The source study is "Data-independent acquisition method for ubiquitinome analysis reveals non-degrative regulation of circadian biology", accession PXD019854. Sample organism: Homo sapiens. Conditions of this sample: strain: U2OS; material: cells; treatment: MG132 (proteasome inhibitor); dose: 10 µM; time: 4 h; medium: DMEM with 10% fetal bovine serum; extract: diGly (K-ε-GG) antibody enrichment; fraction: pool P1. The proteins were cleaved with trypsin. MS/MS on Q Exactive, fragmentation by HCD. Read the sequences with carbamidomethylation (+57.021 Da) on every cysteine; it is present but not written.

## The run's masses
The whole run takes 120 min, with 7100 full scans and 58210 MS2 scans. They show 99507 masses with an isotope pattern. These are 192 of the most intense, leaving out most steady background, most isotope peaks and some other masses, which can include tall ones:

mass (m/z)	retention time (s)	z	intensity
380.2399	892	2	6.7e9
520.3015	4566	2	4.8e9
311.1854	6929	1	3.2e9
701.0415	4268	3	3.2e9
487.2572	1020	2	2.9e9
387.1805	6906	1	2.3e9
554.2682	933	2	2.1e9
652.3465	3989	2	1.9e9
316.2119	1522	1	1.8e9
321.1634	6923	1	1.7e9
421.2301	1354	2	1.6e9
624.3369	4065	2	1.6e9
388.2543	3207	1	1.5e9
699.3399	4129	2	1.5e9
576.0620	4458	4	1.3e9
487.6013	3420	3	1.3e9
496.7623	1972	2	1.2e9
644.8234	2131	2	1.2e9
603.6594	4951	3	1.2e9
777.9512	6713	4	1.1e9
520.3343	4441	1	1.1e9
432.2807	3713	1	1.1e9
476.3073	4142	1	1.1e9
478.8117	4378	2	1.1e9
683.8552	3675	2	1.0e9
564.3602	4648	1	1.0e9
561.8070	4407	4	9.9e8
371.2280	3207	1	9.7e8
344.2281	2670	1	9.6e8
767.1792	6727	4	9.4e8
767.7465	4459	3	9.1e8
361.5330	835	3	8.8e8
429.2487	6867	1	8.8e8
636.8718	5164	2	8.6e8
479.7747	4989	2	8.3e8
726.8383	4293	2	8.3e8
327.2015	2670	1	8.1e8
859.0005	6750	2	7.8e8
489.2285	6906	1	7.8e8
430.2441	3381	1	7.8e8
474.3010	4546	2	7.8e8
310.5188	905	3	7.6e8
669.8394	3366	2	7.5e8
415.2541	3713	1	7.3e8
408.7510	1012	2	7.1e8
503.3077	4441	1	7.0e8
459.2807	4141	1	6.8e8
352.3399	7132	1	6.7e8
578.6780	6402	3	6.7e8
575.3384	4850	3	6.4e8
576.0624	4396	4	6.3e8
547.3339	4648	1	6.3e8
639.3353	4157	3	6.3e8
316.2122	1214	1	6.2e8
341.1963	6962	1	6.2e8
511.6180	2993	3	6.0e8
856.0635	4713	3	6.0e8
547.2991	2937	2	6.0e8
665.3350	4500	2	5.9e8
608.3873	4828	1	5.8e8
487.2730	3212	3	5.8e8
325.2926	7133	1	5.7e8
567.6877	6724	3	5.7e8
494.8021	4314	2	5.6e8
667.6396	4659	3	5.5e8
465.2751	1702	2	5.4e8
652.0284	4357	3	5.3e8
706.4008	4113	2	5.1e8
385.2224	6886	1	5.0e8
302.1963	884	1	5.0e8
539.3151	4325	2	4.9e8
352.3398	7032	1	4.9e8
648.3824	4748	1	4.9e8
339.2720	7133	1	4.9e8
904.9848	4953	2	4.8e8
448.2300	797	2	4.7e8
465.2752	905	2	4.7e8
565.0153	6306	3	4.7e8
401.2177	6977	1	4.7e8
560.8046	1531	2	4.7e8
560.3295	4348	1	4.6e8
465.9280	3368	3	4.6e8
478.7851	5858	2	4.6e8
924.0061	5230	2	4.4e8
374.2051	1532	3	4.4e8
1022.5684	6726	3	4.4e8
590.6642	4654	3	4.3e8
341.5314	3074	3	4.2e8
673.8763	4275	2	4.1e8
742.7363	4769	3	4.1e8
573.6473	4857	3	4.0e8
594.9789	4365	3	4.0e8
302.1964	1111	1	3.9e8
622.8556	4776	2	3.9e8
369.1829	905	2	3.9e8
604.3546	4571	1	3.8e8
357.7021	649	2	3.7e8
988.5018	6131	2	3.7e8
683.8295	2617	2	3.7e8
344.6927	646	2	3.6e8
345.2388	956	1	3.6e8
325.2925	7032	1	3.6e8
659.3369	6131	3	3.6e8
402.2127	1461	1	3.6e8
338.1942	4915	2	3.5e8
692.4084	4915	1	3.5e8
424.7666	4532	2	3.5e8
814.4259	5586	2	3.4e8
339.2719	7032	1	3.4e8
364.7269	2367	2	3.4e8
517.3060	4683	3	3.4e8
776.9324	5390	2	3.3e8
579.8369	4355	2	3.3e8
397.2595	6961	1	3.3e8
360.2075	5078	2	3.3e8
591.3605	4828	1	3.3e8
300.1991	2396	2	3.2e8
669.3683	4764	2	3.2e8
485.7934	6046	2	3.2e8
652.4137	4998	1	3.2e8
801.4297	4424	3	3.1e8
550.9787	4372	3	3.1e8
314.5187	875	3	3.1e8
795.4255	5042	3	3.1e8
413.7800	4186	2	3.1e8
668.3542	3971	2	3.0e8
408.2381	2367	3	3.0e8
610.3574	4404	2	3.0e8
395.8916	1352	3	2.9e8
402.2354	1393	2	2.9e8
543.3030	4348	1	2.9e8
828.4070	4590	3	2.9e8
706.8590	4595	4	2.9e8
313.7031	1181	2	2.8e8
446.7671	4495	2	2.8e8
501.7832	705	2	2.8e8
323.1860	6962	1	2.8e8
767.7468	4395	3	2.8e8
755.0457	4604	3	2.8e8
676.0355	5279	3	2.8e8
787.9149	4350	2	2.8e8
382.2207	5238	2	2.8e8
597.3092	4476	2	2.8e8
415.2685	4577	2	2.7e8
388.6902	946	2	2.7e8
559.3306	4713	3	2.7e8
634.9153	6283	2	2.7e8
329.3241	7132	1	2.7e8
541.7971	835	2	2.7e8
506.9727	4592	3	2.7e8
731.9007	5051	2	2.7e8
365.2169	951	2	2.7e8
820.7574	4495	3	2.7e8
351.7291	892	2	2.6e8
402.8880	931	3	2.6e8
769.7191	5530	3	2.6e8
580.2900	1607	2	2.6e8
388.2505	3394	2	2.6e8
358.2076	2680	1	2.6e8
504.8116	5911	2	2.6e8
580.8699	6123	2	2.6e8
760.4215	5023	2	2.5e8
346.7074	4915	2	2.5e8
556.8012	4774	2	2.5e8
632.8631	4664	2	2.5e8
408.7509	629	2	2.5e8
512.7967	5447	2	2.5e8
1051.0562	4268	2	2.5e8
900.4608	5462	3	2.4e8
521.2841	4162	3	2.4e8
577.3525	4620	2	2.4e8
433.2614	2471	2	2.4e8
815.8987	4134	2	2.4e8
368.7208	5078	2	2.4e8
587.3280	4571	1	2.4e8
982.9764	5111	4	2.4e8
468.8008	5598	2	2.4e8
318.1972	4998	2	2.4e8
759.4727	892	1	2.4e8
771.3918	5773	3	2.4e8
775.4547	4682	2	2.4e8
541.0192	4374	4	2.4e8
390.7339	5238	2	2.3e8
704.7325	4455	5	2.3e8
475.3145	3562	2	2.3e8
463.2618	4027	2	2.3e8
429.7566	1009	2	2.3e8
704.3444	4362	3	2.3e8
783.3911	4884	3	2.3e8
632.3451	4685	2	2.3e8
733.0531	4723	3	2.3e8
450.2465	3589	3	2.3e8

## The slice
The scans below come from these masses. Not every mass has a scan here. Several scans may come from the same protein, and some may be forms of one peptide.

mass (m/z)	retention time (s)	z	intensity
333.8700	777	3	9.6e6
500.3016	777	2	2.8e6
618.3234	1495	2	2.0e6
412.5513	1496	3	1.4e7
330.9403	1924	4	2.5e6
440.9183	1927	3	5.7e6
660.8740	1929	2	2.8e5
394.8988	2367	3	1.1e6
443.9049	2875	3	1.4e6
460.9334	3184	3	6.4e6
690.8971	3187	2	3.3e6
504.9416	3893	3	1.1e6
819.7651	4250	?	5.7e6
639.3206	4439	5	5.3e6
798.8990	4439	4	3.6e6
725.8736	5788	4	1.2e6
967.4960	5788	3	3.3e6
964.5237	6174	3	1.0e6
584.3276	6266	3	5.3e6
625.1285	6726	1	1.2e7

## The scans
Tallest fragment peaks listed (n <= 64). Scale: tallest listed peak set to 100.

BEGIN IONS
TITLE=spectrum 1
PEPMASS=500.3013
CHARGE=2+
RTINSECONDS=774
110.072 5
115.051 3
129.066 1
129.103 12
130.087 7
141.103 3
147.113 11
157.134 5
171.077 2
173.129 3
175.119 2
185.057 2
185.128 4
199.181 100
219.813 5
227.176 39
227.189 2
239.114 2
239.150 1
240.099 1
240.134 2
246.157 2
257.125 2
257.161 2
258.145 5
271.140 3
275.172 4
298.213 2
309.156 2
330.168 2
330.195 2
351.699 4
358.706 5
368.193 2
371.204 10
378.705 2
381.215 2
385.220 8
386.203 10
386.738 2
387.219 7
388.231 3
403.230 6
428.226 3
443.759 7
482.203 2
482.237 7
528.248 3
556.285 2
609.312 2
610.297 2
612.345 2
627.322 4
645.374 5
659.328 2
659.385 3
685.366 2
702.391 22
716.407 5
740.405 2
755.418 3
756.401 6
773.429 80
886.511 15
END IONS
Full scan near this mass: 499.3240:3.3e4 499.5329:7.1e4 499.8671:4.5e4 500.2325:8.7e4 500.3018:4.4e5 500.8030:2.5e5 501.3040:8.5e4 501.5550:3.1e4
Fragment annotation:
147.113	y1 +K
275.172	y2 +Q
403.230	y3 +Q
645.374	y4 +K(gg)
702.391	y5 +G
351.699	y5++
773.429	y6 +A
387.219	y6++
886.511	y7 +L
443.759	y7++
227.176	b2 +IL
298.213	b3 +A
129.103	y1-H2O
130.087	y1-NH3
257.161	y2-H2O
258.145	y2-NH3
385.220	y3-H2O
386.203	y3-NH3
685.366	y5-NH3
756.401	y6-NH3
378.705	y6-NH3++
199.181	a2
129.066	int AG
157.134	int LA-CO
185.128	int LA
257.125	int QQ
371.204	int K(gg)Q
428.226	int GK(gg)Q
556.285	int GK(gg)QQ
Call: ILAGK(gg)QQK, probability 99%
Source protein: Transmembrane protein 161B (TMEM161B, Q8NDZ6)

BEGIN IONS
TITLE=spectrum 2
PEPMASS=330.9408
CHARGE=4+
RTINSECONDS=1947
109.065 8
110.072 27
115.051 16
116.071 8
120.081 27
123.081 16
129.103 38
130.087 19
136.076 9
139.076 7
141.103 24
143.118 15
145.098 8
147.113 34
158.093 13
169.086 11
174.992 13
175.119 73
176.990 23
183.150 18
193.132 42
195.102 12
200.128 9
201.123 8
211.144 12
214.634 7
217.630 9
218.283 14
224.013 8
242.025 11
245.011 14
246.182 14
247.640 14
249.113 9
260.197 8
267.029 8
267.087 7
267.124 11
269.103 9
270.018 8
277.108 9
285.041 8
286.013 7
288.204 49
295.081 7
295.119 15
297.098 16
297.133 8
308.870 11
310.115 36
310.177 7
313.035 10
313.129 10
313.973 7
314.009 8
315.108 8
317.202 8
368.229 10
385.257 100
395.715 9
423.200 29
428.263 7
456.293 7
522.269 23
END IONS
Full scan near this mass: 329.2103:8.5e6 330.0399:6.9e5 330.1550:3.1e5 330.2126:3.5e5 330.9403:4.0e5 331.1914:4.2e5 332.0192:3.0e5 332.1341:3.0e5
Fragment annotation:
175.119	y1 +R
288.204	y2 +L
385.257	y3 +P
193.132	y3++
456.293	y4 +A
310.115	b3 +DGH
423.200	b4 +L
522.269	b5 +V
158.093	y1-NH3
368.229	y3-NH3
110.072	immonium H
Call: DGHLVK(gg)TAPLR, probability 99%
Source protein: Neurobeachin-like protein 2 (NBEAL2, Q6ZNJ1)

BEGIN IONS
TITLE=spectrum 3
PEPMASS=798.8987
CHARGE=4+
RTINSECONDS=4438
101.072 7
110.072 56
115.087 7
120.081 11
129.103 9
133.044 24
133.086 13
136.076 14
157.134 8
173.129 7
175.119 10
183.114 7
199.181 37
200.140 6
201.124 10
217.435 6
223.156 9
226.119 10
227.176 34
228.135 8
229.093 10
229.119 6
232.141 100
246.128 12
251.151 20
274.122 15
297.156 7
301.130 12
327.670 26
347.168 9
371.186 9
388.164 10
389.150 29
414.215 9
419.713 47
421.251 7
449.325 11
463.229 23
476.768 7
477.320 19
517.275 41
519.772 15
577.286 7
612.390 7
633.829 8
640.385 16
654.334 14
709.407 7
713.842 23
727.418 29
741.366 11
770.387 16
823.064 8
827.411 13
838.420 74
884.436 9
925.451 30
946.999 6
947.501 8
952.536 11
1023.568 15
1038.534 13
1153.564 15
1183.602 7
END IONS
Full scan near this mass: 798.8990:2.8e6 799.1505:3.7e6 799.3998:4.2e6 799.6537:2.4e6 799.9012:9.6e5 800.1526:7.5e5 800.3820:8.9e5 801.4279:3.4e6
Fragment annotation:
175.119	y1 +R
232.141	y2 +G
347.168	y3 +D
517.275	y5 +GL
654.334	y6 +H
327.670	y6++
741.366	y7 +S
371.186	y7++
838.420	y8 +P
419.713	y8++
925.451	y9 +S
463.229	y9++
1038.534	y10 +L
519.772	y10++
1153.564	y11 +D
577.286	y11++
633.829	y12++ +L
713.842	y13++ +C
884.436	y16++ +NNI
227.176	b2 +LL
477.320	b4 +LH
640.385	b5 +Y
727.418	b6 +S
952.536	b8 +PQ
476.768	b8++
1023.568	b9 +A
1183.602	b10 +C
770.387	b12++ +K(gg)N
827.411	b13++ +N
709.407	b6-H2O
199.181	a2
449.325	a4
612.390	a5
173.129	int LS-CO
183.114	int LS-H2O
200.140	int NI-CO
201.124	int LS
223.156	int LH-CO
226.119	int PQ
228.135	int NI
229.093	int NN
229.119	int LD
246.128	int IC-CO
251.151	int LH
274.122	int IC
297.156	int PQA
301.130	int HY
388.164	int HYS
389.150	int CLD
414.215	int LHY
101.072	immonium Q
110.072	immonium H
133.044	immonium C(cam)
136.076	immonium Y
Call: LLLHYSPQACK(gg)NNICLDLSPSHGLDGR, probability 99%
Source protein: Neurobeachin-like protein 2 (NBEAL2, Q6ZNJ1)

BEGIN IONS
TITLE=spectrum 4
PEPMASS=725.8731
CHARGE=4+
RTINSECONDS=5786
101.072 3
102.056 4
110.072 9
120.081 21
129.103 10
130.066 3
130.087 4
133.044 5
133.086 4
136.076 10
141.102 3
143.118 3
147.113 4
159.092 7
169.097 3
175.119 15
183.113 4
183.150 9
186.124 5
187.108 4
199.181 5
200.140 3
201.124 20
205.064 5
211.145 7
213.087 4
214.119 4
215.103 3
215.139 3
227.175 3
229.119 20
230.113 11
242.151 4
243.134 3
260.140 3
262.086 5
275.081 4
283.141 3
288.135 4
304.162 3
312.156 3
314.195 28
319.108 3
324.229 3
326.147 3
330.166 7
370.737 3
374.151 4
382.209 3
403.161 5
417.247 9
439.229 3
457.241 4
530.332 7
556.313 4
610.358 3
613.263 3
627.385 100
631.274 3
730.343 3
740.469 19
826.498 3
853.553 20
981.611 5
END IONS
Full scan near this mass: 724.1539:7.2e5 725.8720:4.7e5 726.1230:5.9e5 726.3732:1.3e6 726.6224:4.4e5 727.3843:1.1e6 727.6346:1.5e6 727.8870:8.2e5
Fragment annotation:
175.119	y1 +R
304.162	y2 +E
417.247	y3 +L
530.332	y4 +L
627.385	y5 +P
314.195	y5++
740.469	y6 +L
370.737	y6++
853.553	y7 +L
981.611	y9 +GA
229.119	b2 +VE
330.166	b3 +T
631.274	b5 +WD
730.343	b6 +V
610.358	y5-NH3
556.313	y10-NH3++
312.156	b3-H2O
613.263	b5-H2O
201.124	a2
183.150	int LP-CO
186.124	int VN-CO
187.108	int DV-CO
199.181	int LL-CO
205.064	int GM(ox)
211.145	int LP
214.119	int VN
215.103	int DV
215.139	int LE-CO
227.175	int LL
242.151	int GAL
243.134	int LE
260.140	int TW-CO
262.086	int GGM(ox)
275.081	int NC
288.135	int TW
319.108	int GGM(ox)G
324.229	int LLP
374.151	int VNC
403.161	int TWD
457.241	int DVK(gg)
102.056	immonium E
133.044	immonium C(cam)
159.092	immonium W
Call: VETWDVK(gg)DVVNCVGGM(ox)GALLPLLER, probability 99%
Source protein: Neurobeachin-like protein 2 (NBEAL2, Q6ZNJ1)

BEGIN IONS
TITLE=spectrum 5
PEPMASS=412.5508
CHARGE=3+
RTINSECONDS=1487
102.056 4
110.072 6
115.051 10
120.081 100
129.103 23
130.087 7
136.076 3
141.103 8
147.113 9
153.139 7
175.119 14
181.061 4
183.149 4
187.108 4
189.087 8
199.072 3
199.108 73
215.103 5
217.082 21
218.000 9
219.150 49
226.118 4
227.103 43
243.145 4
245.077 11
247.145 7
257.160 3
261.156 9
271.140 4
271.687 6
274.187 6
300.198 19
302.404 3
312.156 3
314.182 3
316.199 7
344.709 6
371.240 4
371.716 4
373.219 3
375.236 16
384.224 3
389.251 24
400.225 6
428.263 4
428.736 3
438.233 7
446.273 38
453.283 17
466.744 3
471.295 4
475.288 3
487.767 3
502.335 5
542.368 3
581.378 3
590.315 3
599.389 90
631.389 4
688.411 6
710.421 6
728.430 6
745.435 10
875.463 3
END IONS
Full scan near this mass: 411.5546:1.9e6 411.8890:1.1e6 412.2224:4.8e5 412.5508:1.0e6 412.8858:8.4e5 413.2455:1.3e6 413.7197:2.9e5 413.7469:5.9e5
Fragment annotation:
175.119	y1 +R
274.187	y2 +V
375.236	y3 +T
446.273	y4 +A
688.411	y5 +K(gg)
344.709	y5++
745.435	y6 +G
373.219	y6++
247.145	b2 +FV
257.160	y2-NH3
428.263	y4-H2O
428.736	y7-H2O++
219.150	a2
102.056	immonium E
120.081	immonium F
Call: FVDEGK(gg)ATVR, probability 99%
Source protein: Leucine-rich repeat protein 1 (LRR1, Q96L50)

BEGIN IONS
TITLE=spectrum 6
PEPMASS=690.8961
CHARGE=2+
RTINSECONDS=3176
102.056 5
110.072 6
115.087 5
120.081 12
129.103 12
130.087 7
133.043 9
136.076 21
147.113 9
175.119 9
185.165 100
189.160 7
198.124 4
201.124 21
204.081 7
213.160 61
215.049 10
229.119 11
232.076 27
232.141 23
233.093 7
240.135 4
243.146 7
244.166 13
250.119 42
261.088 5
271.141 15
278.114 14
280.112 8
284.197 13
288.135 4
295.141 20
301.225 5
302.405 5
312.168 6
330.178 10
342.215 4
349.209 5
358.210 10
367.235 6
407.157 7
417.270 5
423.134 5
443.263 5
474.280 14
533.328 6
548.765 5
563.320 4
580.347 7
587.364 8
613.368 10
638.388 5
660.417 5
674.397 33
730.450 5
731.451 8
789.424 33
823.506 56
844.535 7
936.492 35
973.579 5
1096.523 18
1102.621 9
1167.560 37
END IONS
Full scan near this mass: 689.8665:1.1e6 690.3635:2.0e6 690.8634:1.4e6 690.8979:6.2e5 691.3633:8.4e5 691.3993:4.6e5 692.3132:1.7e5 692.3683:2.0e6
Fragment annotation:
147.113	y1 +K
244.166	y2 +P
358.210	y3 +N
613.368	y6 +GVV
823.506	y8 +PI
533.328	y9++ +K(gg)
229.119	b2 +DL
129.103	y1-H2O
130.087	y1-NH3
201.124	a2
Call: DLSK(gg)PIGVVNPK, probability 99%
Source protein: Neurobeachin-like protein 2 (NBEAL2, Q6ZNJ1)

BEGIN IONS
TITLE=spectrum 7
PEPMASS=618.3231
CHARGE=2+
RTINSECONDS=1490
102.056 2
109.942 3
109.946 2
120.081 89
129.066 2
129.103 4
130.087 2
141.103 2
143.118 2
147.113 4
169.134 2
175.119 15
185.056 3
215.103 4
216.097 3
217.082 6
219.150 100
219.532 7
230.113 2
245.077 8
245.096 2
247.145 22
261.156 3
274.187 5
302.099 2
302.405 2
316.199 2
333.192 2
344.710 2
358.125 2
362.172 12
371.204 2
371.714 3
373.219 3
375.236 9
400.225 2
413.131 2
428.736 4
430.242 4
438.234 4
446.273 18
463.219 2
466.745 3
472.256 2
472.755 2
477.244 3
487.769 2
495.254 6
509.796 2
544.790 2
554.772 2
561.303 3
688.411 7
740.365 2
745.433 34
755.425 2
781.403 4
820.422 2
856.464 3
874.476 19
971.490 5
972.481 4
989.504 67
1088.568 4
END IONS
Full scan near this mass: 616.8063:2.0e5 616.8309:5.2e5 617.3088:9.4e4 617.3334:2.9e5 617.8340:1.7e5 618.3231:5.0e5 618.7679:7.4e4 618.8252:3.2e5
Same neutral mass as scan 5, in a different charge state and at about the same time. The peaks in common include scan 5's y1, y2, y3, y4, y5, y5++, y6 and y6++.
Fragment annotation:
175.119	y1 +R
274.187	y2 +V
375.236	y3 +T
446.273	y4 +A
688.411	y5 +K(gg)
344.710	y5++
745.433	y6 +G
373.219	y6++
874.476	y7 +E
989.504	y8 +D
495.254	y8++
1088.568	y9 +V
544.790	y9++
247.145	b2 +FV
362.172	b3 +D
856.464	y7-H2O
428.736	y7-H2O++
971.490	y8-H2O
972.481	y8-NH3
219.150	a2
215.103	int VD
217.082	int DE-CO
245.077	int DE
302.099	int DEG
371.204	int GK(gg)A
472.256	int GK(gg)AT
102.056	immonium E
120.081	immonium F
Call: FVDEGK(gg)ATVR, probability 99%
Source protein: Leucine-rich repeat protein 1 (LRR1, Q96L50)

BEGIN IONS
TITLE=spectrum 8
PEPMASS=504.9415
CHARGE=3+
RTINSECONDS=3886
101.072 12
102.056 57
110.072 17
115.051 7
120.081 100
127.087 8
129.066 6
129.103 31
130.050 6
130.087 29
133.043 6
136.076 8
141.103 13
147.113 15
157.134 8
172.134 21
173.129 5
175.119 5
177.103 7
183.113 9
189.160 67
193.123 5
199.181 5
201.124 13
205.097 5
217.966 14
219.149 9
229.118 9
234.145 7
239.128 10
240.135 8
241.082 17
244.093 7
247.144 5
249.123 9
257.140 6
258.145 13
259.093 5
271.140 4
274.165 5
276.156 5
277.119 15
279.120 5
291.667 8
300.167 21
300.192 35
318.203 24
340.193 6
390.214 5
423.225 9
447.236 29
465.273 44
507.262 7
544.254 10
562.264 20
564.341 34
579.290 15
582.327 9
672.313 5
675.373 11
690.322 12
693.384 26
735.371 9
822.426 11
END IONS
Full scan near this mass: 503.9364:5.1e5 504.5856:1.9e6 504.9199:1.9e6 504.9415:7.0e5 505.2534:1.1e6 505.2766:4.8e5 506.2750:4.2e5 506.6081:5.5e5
Fragment annotation:
147.113	y1 +K
234.145	y2 +S
507.262	y4 +CL
735.371	y6 +DI
579.290	y10++
582.327	b4
291.667	b4++
340.193	b5++ +P
447.236	b7++ +VD
129.103	y1-H2O
130.087	y1-NH3
102.056	immonium E
133.043	immonium C(cam)
Call: LK(gg)EPPVDICLSK, probability 90%
Source protein: Leucine-rich repeat protein 1 (LRR1, Q96L50)

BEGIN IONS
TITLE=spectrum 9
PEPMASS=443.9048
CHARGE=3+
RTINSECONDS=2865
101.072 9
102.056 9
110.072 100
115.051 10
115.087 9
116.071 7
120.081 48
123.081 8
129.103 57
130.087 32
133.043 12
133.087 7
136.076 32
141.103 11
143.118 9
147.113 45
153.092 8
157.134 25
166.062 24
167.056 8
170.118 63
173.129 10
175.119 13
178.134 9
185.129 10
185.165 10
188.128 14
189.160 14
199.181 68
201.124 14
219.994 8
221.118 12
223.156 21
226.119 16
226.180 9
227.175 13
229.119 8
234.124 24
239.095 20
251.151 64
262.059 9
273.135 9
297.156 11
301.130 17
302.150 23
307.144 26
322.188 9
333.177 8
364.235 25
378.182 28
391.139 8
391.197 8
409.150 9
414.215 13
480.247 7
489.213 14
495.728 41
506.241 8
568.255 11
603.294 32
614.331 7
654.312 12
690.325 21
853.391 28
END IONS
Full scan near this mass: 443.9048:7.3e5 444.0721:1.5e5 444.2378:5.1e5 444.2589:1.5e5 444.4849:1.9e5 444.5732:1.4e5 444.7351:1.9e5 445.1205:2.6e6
Fragment annotation:
147.113	y1 +K
307.144	y2 +C
378.182	y3 +A
506.241	y4 +Q
603.294	y5 +P
302.150	y5++
690.325	y6 +S
853.391	y7 +Y
495.728	y8++ +H
227.175	b2 +LL
129.103	y1-H2O
130.087	y1-NH3
489.213	y4-NH3
199.181	a2
223.156	int LH-CO
226.119	int PQ
251.151	int LH
273.135	int HY-CO
297.156	int PQA
301.130	int HY
364.235	int LLH
414.215	int LHY
101.072	immonium Q
110.072	immonium H
133.043	immonium C(cam)
136.076	immonium Y
Call: LLLHYSPQACK, probability 99%
Source protein: Neurobeachin-like protein 2 (NBEAL2, Q6ZNJ1)

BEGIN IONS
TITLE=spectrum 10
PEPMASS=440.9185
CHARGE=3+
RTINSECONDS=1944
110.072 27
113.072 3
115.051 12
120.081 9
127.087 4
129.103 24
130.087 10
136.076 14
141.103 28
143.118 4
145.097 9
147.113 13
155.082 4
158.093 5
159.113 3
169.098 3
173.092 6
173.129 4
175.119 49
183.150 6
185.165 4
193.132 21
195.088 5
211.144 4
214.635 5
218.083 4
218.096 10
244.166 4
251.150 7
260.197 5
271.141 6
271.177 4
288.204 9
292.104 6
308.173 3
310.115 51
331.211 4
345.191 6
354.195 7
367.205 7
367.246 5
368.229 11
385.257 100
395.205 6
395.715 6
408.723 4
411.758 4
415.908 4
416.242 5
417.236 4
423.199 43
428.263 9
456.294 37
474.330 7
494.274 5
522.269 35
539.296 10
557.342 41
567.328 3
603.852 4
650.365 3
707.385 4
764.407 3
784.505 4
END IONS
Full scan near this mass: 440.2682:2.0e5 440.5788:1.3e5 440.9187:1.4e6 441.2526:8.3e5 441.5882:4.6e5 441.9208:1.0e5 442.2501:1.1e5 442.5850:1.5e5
The same neutral mass as scan 2, in a different charge state and at about the same time. Shared peaks include scan 2's b3, b4, b5, y1, y2, y3, y3++ and y4.
Fragment annotation:
175.119	y1 +R
288.204	y2 +L
385.257	y3 +P
193.132	y3++
456.294	y4 +A
557.342	y5 +T
310.115	b3 +DGH
423.199	b4 +L
522.269	b5 +V
764.407	b6 +K(gg)
158.093	y1-NH3
271.177	y2-NH3
367.246	y3-H2O
368.229	y3-NH3
292.104	b3-H2O
395.205	a4
494.274	a5
141.103	int AP-CO
145.097	int TA-CO
155.082	int TA-H2O
169.098	int AP
173.092	int TA
183.150	int PL-CO
195.088	int GH
211.144	int PL
251.150	int HL
308.173	int GHL
110.072	immonium H
Call: DGHLVK(gg)TAPLR, probability 99%
Source protein: Neurobeachin-like protein 2 (NBEAL2, Q6ZNJ1)

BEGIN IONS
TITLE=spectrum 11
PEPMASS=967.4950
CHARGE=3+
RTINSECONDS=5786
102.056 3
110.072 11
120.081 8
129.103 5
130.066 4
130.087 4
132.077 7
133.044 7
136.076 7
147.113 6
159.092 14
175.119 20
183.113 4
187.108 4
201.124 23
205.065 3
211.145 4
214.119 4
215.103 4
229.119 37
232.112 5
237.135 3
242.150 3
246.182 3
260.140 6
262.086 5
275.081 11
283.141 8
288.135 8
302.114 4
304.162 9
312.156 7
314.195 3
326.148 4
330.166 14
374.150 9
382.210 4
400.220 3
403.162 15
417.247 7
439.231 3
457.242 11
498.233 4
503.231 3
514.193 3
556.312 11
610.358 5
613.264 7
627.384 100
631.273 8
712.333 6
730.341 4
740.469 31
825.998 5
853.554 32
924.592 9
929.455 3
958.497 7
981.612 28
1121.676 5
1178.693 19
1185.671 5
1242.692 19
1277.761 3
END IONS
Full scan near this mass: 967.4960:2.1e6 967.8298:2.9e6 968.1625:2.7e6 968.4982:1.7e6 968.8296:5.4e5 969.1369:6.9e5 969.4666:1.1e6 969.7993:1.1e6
Same neutral mass as scan 4, in a different charge state and at about the same time. The peaks in common include that scan's y1, y2, y3, y5, y5++, y6, y7 and y9.
Fragment annotation:
175.119	y1 +R
304.162	y2 +E
417.247	y3 +L
627.384	y5 +PL
314.195	y5++
740.469	y6 +L
853.554	y7 +L
924.592	y8 +A
981.612	y9 +G
1185.671	y11 +GM(ox)
1242.692	y12 +G
229.119	b2 +VE
330.166	b3 +T
631.273	b5 +WD
730.341	b6 +V
400.220	y3-NH3
610.358	y5-NH3
556.312	y10-NH3++
1121.676	y11-CH4SO
1178.693	y12-CH4SO
1277.761	y13-CH4SO
312.156	b3-H2O
498.233	b4-H2O
613.264	b5-H2O
712.333	b6-H2O
201.124	a2
187.108	int DV-CO
205.065	int GM(ox)
211.145	int LP
214.119	int VN
215.103	int DV
242.150	int GAL
260.140	int TW-CO
262.086	int GGM(ox)
275.081	int NC
288.135	int TW
302.114	int WD
374.150	int VNC
403.162	int TWD
457.242	int DVK(gg)
102.056	immonium E
133.044	immonium C(cam)
159.092	immonium W
Call: VETWDVK(gg)DVVNCVGGM(ox)GALLPLLER, probability 99%
Source protein: Neurobeachin-like protein 2 (NBEAL2, Q6ZNJ1)

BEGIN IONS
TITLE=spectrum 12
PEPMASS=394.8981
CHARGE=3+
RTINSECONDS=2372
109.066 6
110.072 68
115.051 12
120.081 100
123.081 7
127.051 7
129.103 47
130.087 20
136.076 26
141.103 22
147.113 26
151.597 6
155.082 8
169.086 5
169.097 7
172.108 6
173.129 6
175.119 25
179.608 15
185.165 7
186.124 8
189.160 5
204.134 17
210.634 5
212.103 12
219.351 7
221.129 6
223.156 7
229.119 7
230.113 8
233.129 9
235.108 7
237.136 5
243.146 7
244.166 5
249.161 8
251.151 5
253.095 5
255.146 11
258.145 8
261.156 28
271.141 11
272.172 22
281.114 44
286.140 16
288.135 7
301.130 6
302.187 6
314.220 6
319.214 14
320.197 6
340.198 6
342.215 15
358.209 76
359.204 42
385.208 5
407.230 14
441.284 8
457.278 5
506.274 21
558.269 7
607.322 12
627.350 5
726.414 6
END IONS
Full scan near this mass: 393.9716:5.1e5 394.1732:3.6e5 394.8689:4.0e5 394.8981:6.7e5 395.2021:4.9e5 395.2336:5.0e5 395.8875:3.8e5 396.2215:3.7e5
Fragment annotation:
147.113	y1 +K
204.134	y2 +G
261.156	y3 +G
358.209	y4 +P
179.608	y4++
457.278	y5 +V
286.140	b3 +GDI
385.208	b4 +V
627.350	b5 +K(gg)
726.414	b6 +V
129.103	y1-H2O
130.087	y1-NH3
186.124	y2-H2O
243.146	y3-H2O
340.198	y4-H2O
258.145	a3
212.103	int PGG
441.284	int VK(gg)V
Call: GDIVK(gg)VVPGGK, probability 90%
Source protein: Copper-transporting ATPase 2 (ATP7B, P35670)

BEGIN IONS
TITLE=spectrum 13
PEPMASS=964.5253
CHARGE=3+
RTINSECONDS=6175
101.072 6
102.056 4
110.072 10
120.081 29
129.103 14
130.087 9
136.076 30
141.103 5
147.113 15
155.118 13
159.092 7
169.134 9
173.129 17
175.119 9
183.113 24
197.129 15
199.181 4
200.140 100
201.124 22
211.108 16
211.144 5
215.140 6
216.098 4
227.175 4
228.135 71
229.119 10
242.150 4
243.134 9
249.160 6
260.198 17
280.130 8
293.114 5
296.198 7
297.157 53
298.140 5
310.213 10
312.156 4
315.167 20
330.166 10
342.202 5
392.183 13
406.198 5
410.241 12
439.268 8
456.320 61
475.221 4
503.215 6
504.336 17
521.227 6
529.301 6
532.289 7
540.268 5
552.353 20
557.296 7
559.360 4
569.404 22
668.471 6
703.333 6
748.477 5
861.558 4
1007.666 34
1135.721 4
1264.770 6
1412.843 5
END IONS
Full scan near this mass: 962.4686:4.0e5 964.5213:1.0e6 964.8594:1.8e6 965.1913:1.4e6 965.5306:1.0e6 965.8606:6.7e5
Fragment annotation:
147.113	y1 +K
260.198	y2 +I
456.320	y4 +PV
569.404	y5 +L
668.471	y6 +V
1007.666	y8 +PK(gg)
504.336	y8++
1135.721	y9 +Q
1264.770	y10 +E
228.135	b2 +NL
315.167	b3 +S
557.296	b5 +LE
129.103	y1-H2O
130.087	y1-NH3
211.108	b2-NH3
297.157	b3-H2O
298.140	b3-NH3
410.241	b4-H2O
540.268	b5-NH3
703.333	b6-NH3
200.140	a2
529.301	a5
169.134	int PV-CO
173.129	int LS-CO
183.113	int LS-H2O
197.129	int PV
201.124	int LS
211.144	int LP
215.140	int LE-CO
216.098	int NT
229.119	int LD
243.134	int LE
293.114	int EY
310.213	int VLP
312.156	int SLE-H2O
330.166	int SLE
342.202	int LDL
392.183	int YLD
406.198	int LEY
439.268	int PK(gg)V
521.227	int EYLD
552.353	int PK(gg)VL
748.477	int PK(gg)VLPV
101.072	immonium Q
102.056	immonium E
120.081	immonium F
136.076	immonium Y
Call: NLSLEYLDLFGNTFEQPK(gg)VLPVIK, probability 90%
Source protein: Leucine-rich repeat protein 1 (LRR1, Q96L50)

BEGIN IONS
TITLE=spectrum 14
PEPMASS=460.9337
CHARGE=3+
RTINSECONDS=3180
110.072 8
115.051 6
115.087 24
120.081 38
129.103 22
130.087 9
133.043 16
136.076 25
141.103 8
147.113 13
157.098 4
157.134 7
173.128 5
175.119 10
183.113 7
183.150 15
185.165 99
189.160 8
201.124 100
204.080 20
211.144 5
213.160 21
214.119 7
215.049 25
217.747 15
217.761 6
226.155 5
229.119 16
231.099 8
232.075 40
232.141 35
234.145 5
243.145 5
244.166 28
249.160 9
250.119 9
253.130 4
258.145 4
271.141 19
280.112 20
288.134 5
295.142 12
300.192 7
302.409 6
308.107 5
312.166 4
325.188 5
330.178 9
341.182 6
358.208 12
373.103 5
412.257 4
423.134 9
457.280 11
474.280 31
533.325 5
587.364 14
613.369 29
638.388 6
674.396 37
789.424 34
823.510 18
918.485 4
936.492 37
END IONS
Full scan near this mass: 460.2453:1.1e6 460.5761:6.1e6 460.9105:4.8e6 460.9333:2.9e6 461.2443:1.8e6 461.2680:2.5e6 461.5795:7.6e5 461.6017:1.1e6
Same neutral mass as scan 6, at another charge and at about the same time. Shared peaks include scan 6's b2, y1, y2, y3, y6, y8 and y9++.
Fragment annotation:
147.113	y1 +K
244.166	y2 +P
358.208	y3 +N
457.280	y4 +V
613.369	y6 +GV
823.510	y8 +PI
412.257	y8++
533.325	y9++ +K(gg)
229.119	b2 +DL
129.103	y1-H2O
130.087	y1-NH3
226.155	y2-H2O
341.182	y3-NH3
201.124	a2
Call: DLSK(gg)PIGVVNPK, probability 99%
Source protein: Neurobeachin-like protein 2 (NBEAL2, Q6ZNJ1)

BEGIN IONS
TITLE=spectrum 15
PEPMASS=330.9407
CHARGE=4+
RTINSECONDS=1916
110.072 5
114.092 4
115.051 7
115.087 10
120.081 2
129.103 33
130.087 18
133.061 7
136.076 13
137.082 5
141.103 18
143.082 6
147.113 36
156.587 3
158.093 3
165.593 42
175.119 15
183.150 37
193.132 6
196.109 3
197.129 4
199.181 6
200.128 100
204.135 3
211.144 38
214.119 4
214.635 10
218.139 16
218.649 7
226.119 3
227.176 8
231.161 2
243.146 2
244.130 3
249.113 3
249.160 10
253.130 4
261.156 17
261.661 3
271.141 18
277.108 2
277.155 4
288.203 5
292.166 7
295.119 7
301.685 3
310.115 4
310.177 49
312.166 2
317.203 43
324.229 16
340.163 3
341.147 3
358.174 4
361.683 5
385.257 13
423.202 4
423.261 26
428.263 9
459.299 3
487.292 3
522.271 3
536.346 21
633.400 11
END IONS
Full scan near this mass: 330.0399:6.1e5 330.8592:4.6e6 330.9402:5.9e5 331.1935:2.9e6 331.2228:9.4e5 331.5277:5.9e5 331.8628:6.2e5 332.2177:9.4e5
The same neutral mass as scan 10, at another charge and at about the same time. Shared peaks include that scan's b3, b4, b5, y1, y2, y3 and y3++.
Fragment annotation:
175.119	y1 +R
288.203	y2 +L
385.257	y3 +P
193.132	y3++
310.115	b3 +DGH
423.202	b4 +L
522.271	b5 +V
158.093	y1-NH3
110.072	immonium H
Call: DGHLVK(gg)TAPLR, probability 90%
Source protein: Neurobeachin-like protein 2 (NBEAL2, Q6ZNJ1)

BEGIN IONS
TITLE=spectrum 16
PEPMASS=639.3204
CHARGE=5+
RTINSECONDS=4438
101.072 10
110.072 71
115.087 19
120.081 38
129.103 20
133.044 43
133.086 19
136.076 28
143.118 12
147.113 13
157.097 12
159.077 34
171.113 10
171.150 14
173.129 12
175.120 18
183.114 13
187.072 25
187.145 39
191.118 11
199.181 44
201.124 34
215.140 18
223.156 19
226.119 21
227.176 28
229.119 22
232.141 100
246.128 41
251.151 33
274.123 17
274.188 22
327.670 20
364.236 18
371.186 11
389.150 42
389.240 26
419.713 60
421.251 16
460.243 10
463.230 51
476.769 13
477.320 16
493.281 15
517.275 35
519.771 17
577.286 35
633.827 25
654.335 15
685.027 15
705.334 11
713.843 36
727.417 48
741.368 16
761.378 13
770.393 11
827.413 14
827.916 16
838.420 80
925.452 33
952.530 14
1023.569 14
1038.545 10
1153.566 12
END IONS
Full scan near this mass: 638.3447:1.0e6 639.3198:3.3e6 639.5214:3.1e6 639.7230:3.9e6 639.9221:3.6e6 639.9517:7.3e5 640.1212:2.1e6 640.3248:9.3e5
Same neutral mass as scan 3, at another charge and at about the same time. Recurring here: that scan's y9, y9++, y10, y10++, y11, y11++, y12++ and y13++.
Fragment annotation:
175.120	y1 +R
232.141	y2 +G
517.275	y5 +GLD
654.335	y6 +H
327.670	y6++
741.368	y7 +S
371.186	y7++
838.420	y8 +P
419.713	y8++
925.452	y9 +S
463.230	y9++
1038.545	y10 +L
519.771	y10++
1153.566	y11 +D
577.286	y11++
633.827	y12++ +L
713.843	y13++ +C
227.176	b2 +LL
477.320	b4 +LH
727.417	b6 +YS
952.530	b8 +PQ
476.769	b8++
1023.569	b9 +A
770.393	b12++ +CK(gg)N
827.413	b13++ +N
705.334	y13-NH3++
199.181	a2
143.118	int GL-CO
171.113	int GL
173.129	int LS-CO
183.114	int LS-H2O
201.124	int LS
223.156	int LH-CO
226.119	int PQ
229.119	int LD
246.128	int IC-CO
251.151	int LH
274.123	int IC
364.236	int LLH
389.150	int CLD
101.072	immonium Q
110.072	immonium H
133.044	immonium C(cam)
136.076	immonium Y
827.916	b13++ M+1
Call: LLLHYSPQACK(gg)NNICLDLSPSHGLDGR, probability 99%
Source protein: Neurobeachin-like protein 2 (NBEAL2, Q6ZNJ1)

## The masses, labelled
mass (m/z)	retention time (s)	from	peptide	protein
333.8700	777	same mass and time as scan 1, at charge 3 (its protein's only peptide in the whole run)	ILAGK(gg)QQK	TMEM161B (rests on one peptide)
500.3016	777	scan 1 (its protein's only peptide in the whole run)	ILAGK(gg)QQK	TMEM161B (rests on one peptide)
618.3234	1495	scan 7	FVDEGK(gg)ATVR	LRR1
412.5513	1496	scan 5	FVDEGK(gg)ATVR	LRR1
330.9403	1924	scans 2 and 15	DGHLVK(gg)TAPLR	NBEAL2
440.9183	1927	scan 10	DGHLVK(gg)TAPLR	NBEAL2
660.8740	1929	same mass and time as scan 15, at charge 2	DGHLVK(gg)TAPLR	NBEAL2
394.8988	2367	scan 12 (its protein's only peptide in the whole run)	GDIVK(gg)VVPGGK	ATP7B (rests on one peptide)
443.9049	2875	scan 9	LLLHYSPQACK	NBEAL2
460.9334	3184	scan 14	DLSK(gg)PIGVVNPK	NBEAL2
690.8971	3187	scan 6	DLSK(gg)PIGVVNPK	NBEAL2
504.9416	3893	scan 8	LK(gg)EPPVDICLSK	LRR1
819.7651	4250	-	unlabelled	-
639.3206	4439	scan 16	LLLHYSPQACK(gg)NNICLDLSPSHGLDGR	NBEAL2
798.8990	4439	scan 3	LLLHYSPQACK(gg)NNICLDLSPSHGLDGR	NBEAL2
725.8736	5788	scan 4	VETWDVK(gg)DVVNCVGGM(ox)GALLPLLER	NBEAL2
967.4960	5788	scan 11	VETWDVK(gg)DVVNCVGGM(ox)GALLPLLER	NBEAL2
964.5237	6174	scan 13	NLSLEYLDLFGNTFEQPK(gg)VLPVIK	LRR1
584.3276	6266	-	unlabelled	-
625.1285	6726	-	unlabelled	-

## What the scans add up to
- Scans 2, 3, 4, 6, 9, 10, 11, 14, 15 and 16: 5 peptides of Neurobeachin-like protein 2 (NBEAL2, Q6ZNJ1). These scans cover residues 701-711, 845-871, 877-901 and 2121-2132 of its 2754 residues.
- Scans 5, 7, 8 and 13: 3 peptides of Leucine-rich repeat protein 1 (LRR1, Q96L50). These scans cover residues 73-94 and 293-316 of its 414 residues.